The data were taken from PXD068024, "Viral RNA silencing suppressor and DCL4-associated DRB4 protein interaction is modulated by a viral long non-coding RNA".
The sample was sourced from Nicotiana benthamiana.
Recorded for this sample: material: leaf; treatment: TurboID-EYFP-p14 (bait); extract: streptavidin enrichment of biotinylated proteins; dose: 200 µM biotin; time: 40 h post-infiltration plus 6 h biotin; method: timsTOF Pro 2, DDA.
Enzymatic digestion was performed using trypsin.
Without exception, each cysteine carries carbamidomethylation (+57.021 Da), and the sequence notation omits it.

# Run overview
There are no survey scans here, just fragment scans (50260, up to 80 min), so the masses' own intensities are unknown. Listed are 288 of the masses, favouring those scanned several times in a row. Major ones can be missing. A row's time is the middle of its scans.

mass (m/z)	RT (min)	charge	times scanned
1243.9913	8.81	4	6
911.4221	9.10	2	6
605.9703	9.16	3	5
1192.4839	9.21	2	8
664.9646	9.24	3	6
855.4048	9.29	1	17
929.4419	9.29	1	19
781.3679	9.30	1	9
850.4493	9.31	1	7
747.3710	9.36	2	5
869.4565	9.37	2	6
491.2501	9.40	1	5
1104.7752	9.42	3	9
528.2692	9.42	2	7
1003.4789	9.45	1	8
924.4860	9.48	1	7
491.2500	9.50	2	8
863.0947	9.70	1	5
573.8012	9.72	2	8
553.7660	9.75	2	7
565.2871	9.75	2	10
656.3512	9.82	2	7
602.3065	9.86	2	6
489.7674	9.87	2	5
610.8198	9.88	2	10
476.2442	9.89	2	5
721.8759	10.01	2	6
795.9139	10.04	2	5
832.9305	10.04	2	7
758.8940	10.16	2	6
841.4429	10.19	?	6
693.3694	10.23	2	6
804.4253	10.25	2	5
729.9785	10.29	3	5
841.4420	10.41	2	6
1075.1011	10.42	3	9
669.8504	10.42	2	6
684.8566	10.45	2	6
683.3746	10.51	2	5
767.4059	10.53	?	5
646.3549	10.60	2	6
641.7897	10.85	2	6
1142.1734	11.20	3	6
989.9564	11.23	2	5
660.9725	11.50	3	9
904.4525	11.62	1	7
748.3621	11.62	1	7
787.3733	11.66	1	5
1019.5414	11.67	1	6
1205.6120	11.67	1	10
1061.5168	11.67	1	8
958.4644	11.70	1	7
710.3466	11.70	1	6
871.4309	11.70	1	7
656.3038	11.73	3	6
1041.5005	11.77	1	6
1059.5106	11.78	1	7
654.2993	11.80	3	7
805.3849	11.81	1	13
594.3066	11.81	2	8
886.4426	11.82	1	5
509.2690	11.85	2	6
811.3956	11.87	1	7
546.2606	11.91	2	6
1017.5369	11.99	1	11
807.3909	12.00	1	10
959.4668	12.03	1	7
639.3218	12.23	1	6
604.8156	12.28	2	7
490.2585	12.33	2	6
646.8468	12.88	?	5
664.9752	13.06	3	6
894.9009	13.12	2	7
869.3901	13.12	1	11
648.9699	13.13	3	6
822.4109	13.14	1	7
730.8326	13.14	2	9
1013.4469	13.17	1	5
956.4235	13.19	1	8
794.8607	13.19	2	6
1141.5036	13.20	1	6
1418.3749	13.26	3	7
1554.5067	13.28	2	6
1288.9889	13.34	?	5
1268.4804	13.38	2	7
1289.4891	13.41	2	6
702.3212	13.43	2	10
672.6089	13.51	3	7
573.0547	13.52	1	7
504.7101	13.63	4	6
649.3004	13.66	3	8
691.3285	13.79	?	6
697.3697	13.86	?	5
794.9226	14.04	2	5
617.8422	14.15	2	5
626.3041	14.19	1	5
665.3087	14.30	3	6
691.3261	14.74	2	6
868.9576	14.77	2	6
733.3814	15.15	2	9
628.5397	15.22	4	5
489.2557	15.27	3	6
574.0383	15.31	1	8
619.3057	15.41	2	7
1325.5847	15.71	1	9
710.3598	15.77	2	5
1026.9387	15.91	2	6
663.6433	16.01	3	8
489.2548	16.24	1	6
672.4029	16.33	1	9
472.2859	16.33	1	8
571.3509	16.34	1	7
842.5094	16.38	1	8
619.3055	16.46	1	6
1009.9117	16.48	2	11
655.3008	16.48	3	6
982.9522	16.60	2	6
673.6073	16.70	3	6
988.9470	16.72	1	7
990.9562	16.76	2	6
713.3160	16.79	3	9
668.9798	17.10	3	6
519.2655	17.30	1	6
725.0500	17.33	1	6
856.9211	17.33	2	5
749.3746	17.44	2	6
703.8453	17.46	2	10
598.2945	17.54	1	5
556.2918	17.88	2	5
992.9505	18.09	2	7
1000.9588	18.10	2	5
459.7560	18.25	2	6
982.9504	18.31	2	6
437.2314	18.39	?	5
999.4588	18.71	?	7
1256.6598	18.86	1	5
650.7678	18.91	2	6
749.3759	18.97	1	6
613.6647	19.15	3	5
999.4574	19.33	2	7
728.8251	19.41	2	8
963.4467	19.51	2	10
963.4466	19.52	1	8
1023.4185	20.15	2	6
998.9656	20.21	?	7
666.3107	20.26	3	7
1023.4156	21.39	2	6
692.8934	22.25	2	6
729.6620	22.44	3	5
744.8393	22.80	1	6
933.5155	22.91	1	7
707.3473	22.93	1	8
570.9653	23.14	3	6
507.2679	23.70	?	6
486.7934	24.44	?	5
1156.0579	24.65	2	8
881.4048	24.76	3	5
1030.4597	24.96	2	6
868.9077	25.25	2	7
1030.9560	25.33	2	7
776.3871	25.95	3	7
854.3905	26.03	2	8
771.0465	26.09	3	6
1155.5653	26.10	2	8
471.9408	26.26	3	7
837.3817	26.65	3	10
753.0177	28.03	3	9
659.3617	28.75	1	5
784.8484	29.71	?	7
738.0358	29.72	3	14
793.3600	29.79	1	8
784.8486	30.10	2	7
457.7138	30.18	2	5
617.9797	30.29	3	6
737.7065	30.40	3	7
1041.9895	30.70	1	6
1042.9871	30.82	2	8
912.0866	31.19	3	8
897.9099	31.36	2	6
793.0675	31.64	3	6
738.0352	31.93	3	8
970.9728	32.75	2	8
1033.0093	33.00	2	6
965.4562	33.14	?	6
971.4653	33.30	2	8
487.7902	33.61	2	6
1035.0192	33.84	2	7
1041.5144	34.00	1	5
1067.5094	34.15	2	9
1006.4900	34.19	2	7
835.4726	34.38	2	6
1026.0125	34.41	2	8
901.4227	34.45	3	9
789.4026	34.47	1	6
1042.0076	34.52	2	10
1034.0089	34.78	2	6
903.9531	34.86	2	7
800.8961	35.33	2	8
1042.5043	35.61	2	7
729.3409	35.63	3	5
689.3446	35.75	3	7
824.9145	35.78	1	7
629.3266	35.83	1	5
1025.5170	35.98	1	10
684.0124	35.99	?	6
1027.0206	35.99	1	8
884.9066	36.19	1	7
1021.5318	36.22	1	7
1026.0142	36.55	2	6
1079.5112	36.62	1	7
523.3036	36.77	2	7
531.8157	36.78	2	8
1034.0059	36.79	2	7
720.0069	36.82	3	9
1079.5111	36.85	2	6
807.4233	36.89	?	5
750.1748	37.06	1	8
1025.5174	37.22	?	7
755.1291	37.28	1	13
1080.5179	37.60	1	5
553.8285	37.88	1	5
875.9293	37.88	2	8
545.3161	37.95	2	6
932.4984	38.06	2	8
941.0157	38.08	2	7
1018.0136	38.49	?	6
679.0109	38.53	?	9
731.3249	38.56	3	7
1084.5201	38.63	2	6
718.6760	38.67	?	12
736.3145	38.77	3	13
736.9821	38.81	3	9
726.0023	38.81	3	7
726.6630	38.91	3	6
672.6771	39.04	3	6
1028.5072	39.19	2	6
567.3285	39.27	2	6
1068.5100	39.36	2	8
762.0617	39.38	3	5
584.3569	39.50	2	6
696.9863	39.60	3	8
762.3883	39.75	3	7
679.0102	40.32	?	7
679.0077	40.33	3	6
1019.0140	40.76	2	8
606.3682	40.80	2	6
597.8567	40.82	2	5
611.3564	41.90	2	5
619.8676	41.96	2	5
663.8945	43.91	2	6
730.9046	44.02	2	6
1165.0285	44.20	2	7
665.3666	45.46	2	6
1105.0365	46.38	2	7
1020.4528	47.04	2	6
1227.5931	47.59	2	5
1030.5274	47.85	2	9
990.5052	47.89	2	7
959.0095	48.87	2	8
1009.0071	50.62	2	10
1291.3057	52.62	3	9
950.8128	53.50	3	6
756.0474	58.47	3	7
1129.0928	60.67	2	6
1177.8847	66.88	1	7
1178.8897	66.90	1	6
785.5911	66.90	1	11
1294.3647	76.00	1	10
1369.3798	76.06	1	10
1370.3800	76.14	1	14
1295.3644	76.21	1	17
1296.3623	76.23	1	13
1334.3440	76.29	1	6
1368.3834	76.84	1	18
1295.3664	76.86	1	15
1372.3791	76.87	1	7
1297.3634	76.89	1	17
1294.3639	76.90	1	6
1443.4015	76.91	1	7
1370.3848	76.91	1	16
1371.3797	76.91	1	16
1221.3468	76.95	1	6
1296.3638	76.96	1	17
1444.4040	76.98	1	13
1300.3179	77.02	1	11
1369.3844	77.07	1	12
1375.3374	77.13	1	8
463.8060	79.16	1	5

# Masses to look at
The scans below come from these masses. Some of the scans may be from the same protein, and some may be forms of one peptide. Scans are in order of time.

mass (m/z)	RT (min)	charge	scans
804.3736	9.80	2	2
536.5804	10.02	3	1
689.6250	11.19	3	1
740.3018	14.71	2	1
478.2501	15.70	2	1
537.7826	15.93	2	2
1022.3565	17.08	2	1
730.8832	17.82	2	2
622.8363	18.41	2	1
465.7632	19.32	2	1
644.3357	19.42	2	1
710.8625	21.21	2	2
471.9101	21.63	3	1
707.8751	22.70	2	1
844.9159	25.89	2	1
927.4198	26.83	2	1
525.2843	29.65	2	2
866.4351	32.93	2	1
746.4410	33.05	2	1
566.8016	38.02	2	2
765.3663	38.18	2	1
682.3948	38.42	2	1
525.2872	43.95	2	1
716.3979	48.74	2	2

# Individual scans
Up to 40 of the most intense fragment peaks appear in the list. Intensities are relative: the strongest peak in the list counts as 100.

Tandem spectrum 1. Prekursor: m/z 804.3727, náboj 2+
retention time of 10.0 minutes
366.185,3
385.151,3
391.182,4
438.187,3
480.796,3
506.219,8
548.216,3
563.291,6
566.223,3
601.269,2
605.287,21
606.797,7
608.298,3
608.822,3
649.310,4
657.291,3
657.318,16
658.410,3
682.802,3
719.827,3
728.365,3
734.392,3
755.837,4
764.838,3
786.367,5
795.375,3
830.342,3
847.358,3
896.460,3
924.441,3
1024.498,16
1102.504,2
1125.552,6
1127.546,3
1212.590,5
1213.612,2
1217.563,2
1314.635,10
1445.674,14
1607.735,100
Peak assignments: 506.219 y4; 605.287 y5; 896.460 y7; 1024.498 y8; 1125.552 y9; 563.291 y9++; 1212.590 y10; 606.797 y10++; 657.318 y11++; 1102.504 b9; 1217.563 b10; 566.223 b5-H2O; 795.375 prec-H2O++; 1607.735 prec
Leading candidate: YMTSTQYKVDSER
Probability correct: 99%

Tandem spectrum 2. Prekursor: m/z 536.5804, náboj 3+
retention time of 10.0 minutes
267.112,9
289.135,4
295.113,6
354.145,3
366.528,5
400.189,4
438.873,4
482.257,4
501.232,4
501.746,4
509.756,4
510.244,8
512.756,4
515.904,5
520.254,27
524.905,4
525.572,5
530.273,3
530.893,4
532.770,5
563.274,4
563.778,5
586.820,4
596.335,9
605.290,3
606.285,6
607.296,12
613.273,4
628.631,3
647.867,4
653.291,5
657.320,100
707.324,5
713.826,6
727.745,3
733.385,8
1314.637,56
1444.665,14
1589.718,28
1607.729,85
Peak assignments: 605.290 y5; 733.385 y6; 512.756 y8++; 563.274 y9++; 657.320 y11++; 1444.665 y12; 295.113 b2; 713.826 y12-H2O++; 267.112 a2; 1607.729 prec; 563.778 y9++ isotope
Leading candidate: YMTSTQYKVDSER
Probability correct: 99%

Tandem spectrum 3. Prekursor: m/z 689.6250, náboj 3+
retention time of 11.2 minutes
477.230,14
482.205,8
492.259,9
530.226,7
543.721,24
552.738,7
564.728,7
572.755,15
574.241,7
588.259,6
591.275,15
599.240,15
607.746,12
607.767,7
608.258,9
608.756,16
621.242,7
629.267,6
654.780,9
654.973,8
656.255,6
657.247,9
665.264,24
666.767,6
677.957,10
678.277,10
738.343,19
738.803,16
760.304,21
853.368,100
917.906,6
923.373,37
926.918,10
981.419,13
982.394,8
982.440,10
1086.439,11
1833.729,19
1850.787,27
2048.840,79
Peak assignments: 477.230 y4; 591.275 y5; 738.343 y6; 853.368 y7; 981.419 y8; 572.755 y9++; 1850.787 y15; 588.259 b5; 760.304 b7; 923.373 b8; 1086.439 b9; 543.721 b9++; 607.746 b10++; 665.264 b11++; 738.803 b12++; 1833.729 b15; 574.241 y5-NH3; 482.205 y8-H2O++; 599.240 b10-NH3++; 656.255 b11-H2O++
Leading candidate: SENEKN[Deamidated]GYYQDFNQDSK
Probability correct: 90%

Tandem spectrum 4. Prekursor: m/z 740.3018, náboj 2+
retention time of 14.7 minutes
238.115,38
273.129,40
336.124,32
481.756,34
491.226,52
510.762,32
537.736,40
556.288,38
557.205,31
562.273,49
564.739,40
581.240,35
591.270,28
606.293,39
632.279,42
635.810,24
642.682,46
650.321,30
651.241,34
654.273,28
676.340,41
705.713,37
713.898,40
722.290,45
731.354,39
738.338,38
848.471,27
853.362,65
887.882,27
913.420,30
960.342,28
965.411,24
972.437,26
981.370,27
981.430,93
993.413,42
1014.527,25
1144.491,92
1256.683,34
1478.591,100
Relative to scan 3, the neutral mass is about 587.26 Da lighter. Shared peaks include scan 3's y5, y6, y7 and y8.
Peak assignments: 591.270 y5; 738.338 y6; 853.362 y7; 981.430 y8; 491.226 y8++; 1144.491 y9; 654.273 y10++; 336.124 b3
Leading candidate: N[Deamidated]GYYQDFNQDSK
Probability correct: 95%

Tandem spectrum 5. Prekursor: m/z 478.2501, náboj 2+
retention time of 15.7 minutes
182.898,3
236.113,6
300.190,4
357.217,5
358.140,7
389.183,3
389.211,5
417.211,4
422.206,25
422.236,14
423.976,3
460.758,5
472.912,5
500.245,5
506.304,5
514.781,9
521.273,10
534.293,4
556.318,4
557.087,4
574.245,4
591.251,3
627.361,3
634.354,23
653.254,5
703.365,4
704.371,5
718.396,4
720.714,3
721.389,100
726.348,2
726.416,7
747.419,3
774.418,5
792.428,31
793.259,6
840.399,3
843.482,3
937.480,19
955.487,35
Peak assignments: 422.206 y4; 521.273 y5; 634.354 y6; 721.389 y7; 792.428 y8; 534.293 b5; 704.371 y7-NH3; 774.418 y8-H2O; 417.211 b4-H2O; 955.487 prec; 300.190 int. SLV
Leading candidate: YASLVMSGK
Probability correct: 99%

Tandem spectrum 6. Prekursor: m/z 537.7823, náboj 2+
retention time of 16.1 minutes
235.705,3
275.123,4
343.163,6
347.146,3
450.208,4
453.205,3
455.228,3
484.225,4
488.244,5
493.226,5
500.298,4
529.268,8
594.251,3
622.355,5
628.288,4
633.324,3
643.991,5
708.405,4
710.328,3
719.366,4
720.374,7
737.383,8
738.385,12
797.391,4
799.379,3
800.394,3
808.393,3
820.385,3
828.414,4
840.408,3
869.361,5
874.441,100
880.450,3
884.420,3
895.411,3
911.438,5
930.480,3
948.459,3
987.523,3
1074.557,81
Peak assignments: 622.355 y5; 737.383 y6; 874.441 y7; 987.523 y8; 453.205 b4; 719.366 y6-H2O; 529.268 prec-NH3++; 1074.557 prec; 343.163 int. DLN
Leading candidate: SLHDLNFTK
Probability correct: 95%

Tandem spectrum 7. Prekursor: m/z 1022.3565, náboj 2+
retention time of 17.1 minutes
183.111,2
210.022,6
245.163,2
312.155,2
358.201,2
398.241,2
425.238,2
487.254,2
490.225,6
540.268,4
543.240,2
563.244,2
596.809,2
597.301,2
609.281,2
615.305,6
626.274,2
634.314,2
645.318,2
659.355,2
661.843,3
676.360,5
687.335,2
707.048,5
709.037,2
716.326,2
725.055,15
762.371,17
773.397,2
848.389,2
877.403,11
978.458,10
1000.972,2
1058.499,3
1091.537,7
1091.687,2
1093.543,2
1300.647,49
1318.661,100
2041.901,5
Peak assignments: none
Leading candidate: unidentified

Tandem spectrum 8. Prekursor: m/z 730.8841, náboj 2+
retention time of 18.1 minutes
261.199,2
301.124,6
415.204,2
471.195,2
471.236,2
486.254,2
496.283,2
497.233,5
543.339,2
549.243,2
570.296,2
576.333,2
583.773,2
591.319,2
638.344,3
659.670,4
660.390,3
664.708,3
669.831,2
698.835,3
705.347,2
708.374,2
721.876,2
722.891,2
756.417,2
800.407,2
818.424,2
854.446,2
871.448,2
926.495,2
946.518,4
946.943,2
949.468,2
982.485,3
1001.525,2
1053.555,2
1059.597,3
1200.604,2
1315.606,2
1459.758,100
Peak assignments: 705.347 y6; 818.424 y7; 946.518 y8; 1059.597 y9; 638.344 y11++; 756.417 b7; 871.448 b8; 1200.604 b11; 800.407 y7-H2O; 497.233 b5-H2O; 721.876 prec-H2O++
Leading candidate: ANDTIKLDLESNK
Probability correct: 99%

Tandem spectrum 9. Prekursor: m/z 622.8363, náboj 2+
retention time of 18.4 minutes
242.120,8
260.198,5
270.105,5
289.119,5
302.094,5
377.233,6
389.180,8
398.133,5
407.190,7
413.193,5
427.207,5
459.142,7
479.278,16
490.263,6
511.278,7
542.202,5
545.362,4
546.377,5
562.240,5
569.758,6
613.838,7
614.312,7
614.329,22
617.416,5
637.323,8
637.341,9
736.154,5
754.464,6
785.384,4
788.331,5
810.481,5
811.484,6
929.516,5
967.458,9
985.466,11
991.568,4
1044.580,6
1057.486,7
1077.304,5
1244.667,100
Peak assignments: 260.198 y2; 545.362 y5; 377.233 y7++; 810.481 y8; 479.278 y9++; 1044.580 y10; 985.466 b10; 270.105 b3-H2O; 967.458 b10-H2O; 1244.667 prec; 413.193 int. FGHA
Leading candidate: EASFGHATLAIK
Probability correct: 99%

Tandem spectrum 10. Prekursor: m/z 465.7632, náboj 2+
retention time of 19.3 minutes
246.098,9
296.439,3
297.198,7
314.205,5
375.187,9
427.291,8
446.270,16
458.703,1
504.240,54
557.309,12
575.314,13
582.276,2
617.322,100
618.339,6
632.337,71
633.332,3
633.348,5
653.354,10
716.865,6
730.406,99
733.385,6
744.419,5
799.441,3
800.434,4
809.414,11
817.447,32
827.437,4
Peak assignments: 504.240 y4; 617.322 y5; 730.406 y6; 817.447 y7; 314.205 b3; 427.291 b4
Leading candidate: LSIIEEAR
Probability correct: 99%

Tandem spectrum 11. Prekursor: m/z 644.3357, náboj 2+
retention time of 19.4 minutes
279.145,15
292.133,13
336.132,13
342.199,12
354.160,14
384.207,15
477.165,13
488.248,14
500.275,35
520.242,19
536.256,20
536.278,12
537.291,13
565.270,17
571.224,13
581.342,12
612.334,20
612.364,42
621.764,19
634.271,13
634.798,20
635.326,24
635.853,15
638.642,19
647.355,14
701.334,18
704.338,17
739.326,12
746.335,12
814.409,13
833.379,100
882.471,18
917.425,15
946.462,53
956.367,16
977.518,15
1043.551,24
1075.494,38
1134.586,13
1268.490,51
Peak assignments: 500.275 y4; 704.338 y6; 833.379 y7; 946.462 y8; 1075.494 y9; 342.199 b3; 612.334 prec-CH4SO++; 635.326 prec-H2O++
Leading candidate: VLELEGM[Oxidation]PVER
Probability correct: 99%

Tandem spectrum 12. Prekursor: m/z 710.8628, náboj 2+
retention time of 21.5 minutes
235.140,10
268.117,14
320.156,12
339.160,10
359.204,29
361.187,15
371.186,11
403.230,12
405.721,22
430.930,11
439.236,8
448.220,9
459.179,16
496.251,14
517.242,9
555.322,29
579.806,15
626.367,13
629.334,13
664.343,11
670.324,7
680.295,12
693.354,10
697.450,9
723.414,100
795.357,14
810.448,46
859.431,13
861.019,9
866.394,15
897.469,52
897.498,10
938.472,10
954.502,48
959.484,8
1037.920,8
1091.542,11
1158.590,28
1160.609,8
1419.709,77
Peak assignments: 359.204 y3; 555.322 y5; 626.367 y6; 723.414 y7; 810.448 y8; 405.721 y8++; 897.469 y9; 954.502 y10; 1158.590 y12; 579.806 y12++; 629.334 y13++; 320.156 b3; 795.357 b8; 866.394 b9; 680.295 b7-H2O; 235.140 a2; 361.187 int. VGFG
Leading candidate: YVGFGSSPAPVPSR
Probability correct: 99%

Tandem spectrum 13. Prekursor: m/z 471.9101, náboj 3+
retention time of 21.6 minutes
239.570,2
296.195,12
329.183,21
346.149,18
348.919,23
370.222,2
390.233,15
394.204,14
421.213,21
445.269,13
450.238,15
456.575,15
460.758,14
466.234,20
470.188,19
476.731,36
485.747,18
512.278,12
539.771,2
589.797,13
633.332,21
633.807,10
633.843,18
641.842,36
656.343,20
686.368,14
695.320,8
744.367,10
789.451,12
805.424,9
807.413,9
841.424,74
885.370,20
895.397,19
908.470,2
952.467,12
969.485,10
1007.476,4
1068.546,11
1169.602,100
Peak assignments: 744.367 y6; 841.424 y7; 421.213 y7++; 969.485 y8; 1068.546 y9; 1169.602 y10; 641.842 y11++; 807.413 b7; 460.758 b8++; 476.731 y8-NH3++; 633.332 y11-NH3++; 466.234 prec-NH3+++; 329.183 int. TVQ; 695.320 int. PHLMTD
Leading candidate: MLTVQPHLMTDK
Probability correct: 99%

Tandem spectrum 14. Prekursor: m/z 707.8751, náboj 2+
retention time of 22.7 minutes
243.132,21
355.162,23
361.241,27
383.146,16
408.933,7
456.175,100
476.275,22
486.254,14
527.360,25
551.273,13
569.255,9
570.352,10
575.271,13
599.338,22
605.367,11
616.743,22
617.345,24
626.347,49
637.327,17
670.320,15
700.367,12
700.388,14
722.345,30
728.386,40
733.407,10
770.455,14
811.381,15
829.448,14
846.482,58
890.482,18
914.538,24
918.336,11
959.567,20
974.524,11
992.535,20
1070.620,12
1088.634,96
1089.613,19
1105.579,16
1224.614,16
Peak assignments: 361.241 y3; 476.275 y4; 733.407 y6; 846.482 y7; 959.567 y8; 1088.634 y9; 626.347 y10++; 456.175 b3; 569.255 b4; 811.381 b6; 829.448 y7-NH3; 1070.620 y9-H2O; 617.345 y10-H2O++; 243.132 int. EL; 486.254 int. LEKD
Leading candidate: YYELLEKDTLK
Probability correct: 99%

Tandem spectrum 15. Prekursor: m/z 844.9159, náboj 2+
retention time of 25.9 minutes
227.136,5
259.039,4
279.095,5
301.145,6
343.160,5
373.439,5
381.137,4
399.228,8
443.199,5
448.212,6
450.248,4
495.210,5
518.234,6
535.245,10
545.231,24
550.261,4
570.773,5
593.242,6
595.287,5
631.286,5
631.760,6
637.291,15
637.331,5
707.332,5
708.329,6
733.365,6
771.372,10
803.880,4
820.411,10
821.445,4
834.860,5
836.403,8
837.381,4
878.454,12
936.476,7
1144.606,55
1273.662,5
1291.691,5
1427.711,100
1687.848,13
Peak assignments: 448.212 y4; 535.245 y5; 707.332 y7; 820.411 y8; 1144.606 y11; 1273.662 y12; 637.331 y12++; 1427.711 y14; 771.372 y15++; 545.231 b5; 836.403 prec-NH3++
Leading candidate: FNPGEPNLLATSASDR
Probability correct: 99%

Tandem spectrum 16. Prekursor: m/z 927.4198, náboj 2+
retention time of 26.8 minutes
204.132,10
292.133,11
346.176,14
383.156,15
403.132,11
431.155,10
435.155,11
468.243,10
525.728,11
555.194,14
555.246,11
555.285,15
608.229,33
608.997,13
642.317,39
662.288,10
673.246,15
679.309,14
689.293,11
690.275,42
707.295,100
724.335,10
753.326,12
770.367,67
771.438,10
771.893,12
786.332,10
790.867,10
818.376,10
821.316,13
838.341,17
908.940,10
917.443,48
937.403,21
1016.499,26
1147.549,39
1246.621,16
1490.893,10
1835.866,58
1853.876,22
Peak assignments: 204.132 y2; 468.243 y4; 555.285 y5; 642.317 y6; 770.367 y7; 917.443 y8; 1016.499 y9; 1147.549 y10; 1246.621 y11; 608.229 b5; 707.295 b6; 838.341 b7; 937.403 b8; 689.293 b6-H2O; 690.275 b6-NH3; 821.316 b7-NH3
Leading candidate: SDYQNVMVFQSSTYGK
Probability correct: 99%

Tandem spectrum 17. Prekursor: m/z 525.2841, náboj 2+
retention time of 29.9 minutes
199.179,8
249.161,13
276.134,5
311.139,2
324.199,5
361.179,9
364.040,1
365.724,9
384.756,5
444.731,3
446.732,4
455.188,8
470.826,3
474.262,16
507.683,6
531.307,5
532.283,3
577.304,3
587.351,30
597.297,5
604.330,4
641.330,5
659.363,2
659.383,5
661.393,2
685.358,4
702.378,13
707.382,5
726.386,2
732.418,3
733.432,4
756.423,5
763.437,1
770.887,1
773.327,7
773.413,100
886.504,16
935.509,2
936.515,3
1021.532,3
Peak assignments: 361.179 y3; 474.262 y4; 587.351 y5; 702.378 y6; 773.413 y7; 886.504 y8; 685.358 y6-NH3; 249.161 a2
Leading candidate: YLADLLGER
Probability correct: 99%

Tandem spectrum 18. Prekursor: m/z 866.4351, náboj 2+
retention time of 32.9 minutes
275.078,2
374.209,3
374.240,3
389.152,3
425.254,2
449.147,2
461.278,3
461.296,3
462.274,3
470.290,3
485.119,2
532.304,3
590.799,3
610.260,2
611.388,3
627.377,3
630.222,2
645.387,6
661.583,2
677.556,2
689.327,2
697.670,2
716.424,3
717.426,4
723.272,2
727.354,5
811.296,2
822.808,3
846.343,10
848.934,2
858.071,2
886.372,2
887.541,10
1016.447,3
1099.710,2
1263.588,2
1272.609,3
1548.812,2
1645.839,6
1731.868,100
Peak assignments: 374.240 y4; 461.278 y5; 532.304 y6; 645.387 y7; 716.424 y8; 846.343 b9; 1016.447 b11; 627.377 y7-H2O; 1731.868 prec
Leading candidate: AP[Oxidation]GGCSSNVAVALASLGGK
Probability correct: 35%

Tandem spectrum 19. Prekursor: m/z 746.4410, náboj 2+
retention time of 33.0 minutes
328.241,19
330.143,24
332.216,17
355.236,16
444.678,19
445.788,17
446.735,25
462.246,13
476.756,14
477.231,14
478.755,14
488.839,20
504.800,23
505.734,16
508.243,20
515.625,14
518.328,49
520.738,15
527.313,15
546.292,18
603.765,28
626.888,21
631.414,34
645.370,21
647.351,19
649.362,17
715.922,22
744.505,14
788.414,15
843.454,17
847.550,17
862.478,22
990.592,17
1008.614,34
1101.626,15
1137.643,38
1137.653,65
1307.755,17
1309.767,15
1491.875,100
Peak assignments: 518.328 y5; 631.414 y6; 744.505 y7; 1008.614 y9; 504.800 y9++; 1137.653 y10; 1307.755 y12; 355.236 b4; 647.351 b6; 990.592 y9-H2O; 645.370 y12-H2O++; 843.454 b8-H2O; 1491.875 prec
Leading candidate: ALGIEYTIISVGKK
Probability correct: 99%

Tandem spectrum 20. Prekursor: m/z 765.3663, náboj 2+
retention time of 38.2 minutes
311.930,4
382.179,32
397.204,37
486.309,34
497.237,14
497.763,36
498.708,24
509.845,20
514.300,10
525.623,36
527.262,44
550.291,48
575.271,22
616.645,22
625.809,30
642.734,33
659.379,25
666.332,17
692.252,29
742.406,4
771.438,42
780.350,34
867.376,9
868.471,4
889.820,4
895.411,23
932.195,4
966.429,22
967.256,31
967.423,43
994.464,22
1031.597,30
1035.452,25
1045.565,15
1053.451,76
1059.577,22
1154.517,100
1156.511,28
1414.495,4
Peak assignments: 550.291 y4; 780.350 y6; 966.429 y7; 1053.451 y8; 1154.517 y9; 1035.452 y8-H2O
Leading candidate: VYITSWDDFVER
Probability correct: 90%

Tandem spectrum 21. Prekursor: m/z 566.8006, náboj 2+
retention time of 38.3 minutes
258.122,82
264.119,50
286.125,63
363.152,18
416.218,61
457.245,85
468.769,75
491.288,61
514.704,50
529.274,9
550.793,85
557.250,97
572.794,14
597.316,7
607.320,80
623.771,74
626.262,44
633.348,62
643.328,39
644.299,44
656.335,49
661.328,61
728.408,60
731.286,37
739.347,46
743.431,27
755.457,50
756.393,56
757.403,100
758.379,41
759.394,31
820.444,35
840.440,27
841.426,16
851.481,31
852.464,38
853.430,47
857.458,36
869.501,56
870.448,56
Peak assignments: none
Leading candidate: no peptide assigned

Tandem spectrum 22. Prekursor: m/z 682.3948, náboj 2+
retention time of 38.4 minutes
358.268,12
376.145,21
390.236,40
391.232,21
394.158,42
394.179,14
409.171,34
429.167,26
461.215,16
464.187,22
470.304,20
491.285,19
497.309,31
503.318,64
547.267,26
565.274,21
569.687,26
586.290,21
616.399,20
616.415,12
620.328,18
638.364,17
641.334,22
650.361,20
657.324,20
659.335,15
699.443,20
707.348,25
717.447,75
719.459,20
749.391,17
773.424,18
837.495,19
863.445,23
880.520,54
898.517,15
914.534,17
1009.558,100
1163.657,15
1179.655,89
Compared with scan 19, the neutral mass is about 128.09 Da lighter. Shifted by that mass: that scan's y5 to 390.236 (y4 here), y6 to 503.318 (y5 here), y7 to 616.399 (y6 here), y9 to 880.520 (y8 here), y10 to 1009.558 (y9 here).
Peak assignments: 390.236 y4; 503.318 y5; 616.399 y6; 717.447 y7; 880.520 y8; 1009.558 y9; 1179.655 y11; 699.443 y7-H2O; 638.364 y12-NH3++; 394.158 int. EYT; 491.285 int. YTII
Leading candidate: ALGIEYTIISVGK
Probability correct: 99%

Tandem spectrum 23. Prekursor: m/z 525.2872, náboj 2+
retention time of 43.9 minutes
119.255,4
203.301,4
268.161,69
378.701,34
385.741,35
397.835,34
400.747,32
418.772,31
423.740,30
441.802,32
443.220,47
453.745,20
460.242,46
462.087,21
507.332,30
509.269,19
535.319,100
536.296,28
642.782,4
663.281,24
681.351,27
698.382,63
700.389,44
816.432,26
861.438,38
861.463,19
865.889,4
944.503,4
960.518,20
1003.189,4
Peak assignments: 535.319 b5; 698.382 b6; 861.463 b7; 960.518 b8; 681.351 b6-NH3; 507.332 a5
Leading candidate: LPNPLYYVA
Probability correct: 90%

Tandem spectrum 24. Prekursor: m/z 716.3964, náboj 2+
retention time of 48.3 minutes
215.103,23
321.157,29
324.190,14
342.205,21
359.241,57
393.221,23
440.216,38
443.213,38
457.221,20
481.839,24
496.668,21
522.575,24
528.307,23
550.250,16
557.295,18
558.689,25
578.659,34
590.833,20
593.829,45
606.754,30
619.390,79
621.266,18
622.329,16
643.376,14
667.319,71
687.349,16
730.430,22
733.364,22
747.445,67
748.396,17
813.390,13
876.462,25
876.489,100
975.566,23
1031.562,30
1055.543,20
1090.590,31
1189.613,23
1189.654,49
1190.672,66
Peak assignments: 359.241 y3; 619.390 y5; 747.445 y6; 876.489 y7; 975.566 y8; 1090.590 y9; 1189.654 y10; 342.205 b3; 457.221 b4; 813.390 b7; 730.430 y6-NH3; 324.190 b3-H2O; 667.319 b6-H2O; 1055.543 b9-H2O; 215.103 int. VD; 443.213 int. VDVE
Leading candidate: ELVDVEQFLLAR
Probability correct: 99%

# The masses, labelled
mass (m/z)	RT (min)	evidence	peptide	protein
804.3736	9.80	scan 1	YMTSTQYKVDSER	a variant or close relative of Acid phosphatase 1-like (A0A1U7W5M1)
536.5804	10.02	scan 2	YMTSTQYKVDSER	a variant or close relative of Acid phosphatase 1-like (A0A1U7W5M1)
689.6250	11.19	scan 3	SENEKN[Deamidated]GYYQDFNQDSK	Probable ADP-ribosylation factor GTPase-activating protein AGD6 (A0A1S4CG53)
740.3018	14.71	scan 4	N[Deamidated]GYYQDFNQDSK	Probable ADP-ribosylation factor GTPase-activating protein AGD6 (A0A1S4CG53)
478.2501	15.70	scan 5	YASLVMSGK	CT4
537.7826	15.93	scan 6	SLHDLNFTK	CT4
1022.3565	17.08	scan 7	unassigned	-
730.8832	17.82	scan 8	ANDTIKLDLESNK	40S ribosomal protein S4 (A0A1U7Y472)
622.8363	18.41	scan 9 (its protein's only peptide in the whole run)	EASFGHATLAIK	Purple acid phosphatase (A0A1U7WIF3) (rests on one peptide)
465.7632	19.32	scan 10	LSIIEEAR	40S ribosomal protein S4 (A0A1U7Y472)
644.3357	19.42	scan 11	VLELEGM[Oxidation]PVER	CT4
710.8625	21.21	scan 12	YVGFGSSPAPVPSR	Probable ADP-ribosylation factor GTPase-activating protein AGD6 (A0A1S4CG53)
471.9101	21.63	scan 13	MLTVQPHLMTDK	Uncharacterized protein LOC104234369 (A0A1U7XH06)
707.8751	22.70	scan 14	YYELLEKDTLK	FHA domain-containing protein DDL isoform X1 (A0A1U7YA21)
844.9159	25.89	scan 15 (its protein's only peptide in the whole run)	FNPGEPNLLATSASDR	DDB1- and CUL4-associated factor 13 (A0A1U7V5M6) (rests on one peptide)
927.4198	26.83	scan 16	SDYQNVMVFQSSTYGK	Spermidine synthase (O48660)
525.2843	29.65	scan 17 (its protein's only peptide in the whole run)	YLADLLGER	KH domain-containing protein At1g09660/At1g09670 (A0A1U7XUU3) (rests on one peptide)
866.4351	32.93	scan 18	AP[Oxidation]GGCSSNVAVALASLGGK (only a guess)	Uncharacterized protein LOC104234369 (A0A1U7XH06), if the peptide is right
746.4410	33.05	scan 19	ALGIEYTIISVGKK	F-ATPase gamma subunit (A0A1U7VDR1)
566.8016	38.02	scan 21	unassigned	-
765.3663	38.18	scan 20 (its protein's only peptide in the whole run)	VYITSWDDFVER	Signal recognition particle 9 kDa protein (A0A1U7XBT7) (rests on one peptide)
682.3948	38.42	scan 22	ALGIEYTIISVGK	F-ATPase gamma subunit (A0A1U7VDR1)
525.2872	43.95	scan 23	LPNPLYYVA	Acid phosphatase 1-like (A0A1U7W5M1)
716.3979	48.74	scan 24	ELVDVEQFLLAR	CT4

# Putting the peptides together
- Scans 1, 2 and 23: 2 peptides of Acid phosphatase 1-like (LOC104224048, A0A1U7W5M1, Nicotiana sylvestris) or of its close relatives.
- Scans 3, 4 and 12: 3 peptides of Probable ADP-ribosylation factor GTPase-activating protein AGD6 (LOC107818571, A0A1S4CG53, Nicotiana tabacum). These scans cover residues 241-254 and 360-376 of its 464 residues.
- Scans 5, 6, 11 and 24: 4 peptides of Carbamoyl phosphate synthase arginine-specific large chain, chloroplastic (CT4, Q8L6J9, Nicotiana tabacum). These scans cover residues 564-575, 974-991 and 1090-1100 of its 1203 residues.
- Scans 8 and 10: 2 peptides of 40S ribosomal protein S4 (LOC104240848, A0A1U7Y472, Nicotiana sylvestris). These scans cover residues 156-168 and 246-253 of its 264 residues.
- Scans 19 and 22: 2 peptides of F-ATPase gamma subunit (LOC104212794, A0A1U7VDR1, Nicotiana sylvestris). These scans cover residues 163-176 of its 377 residues.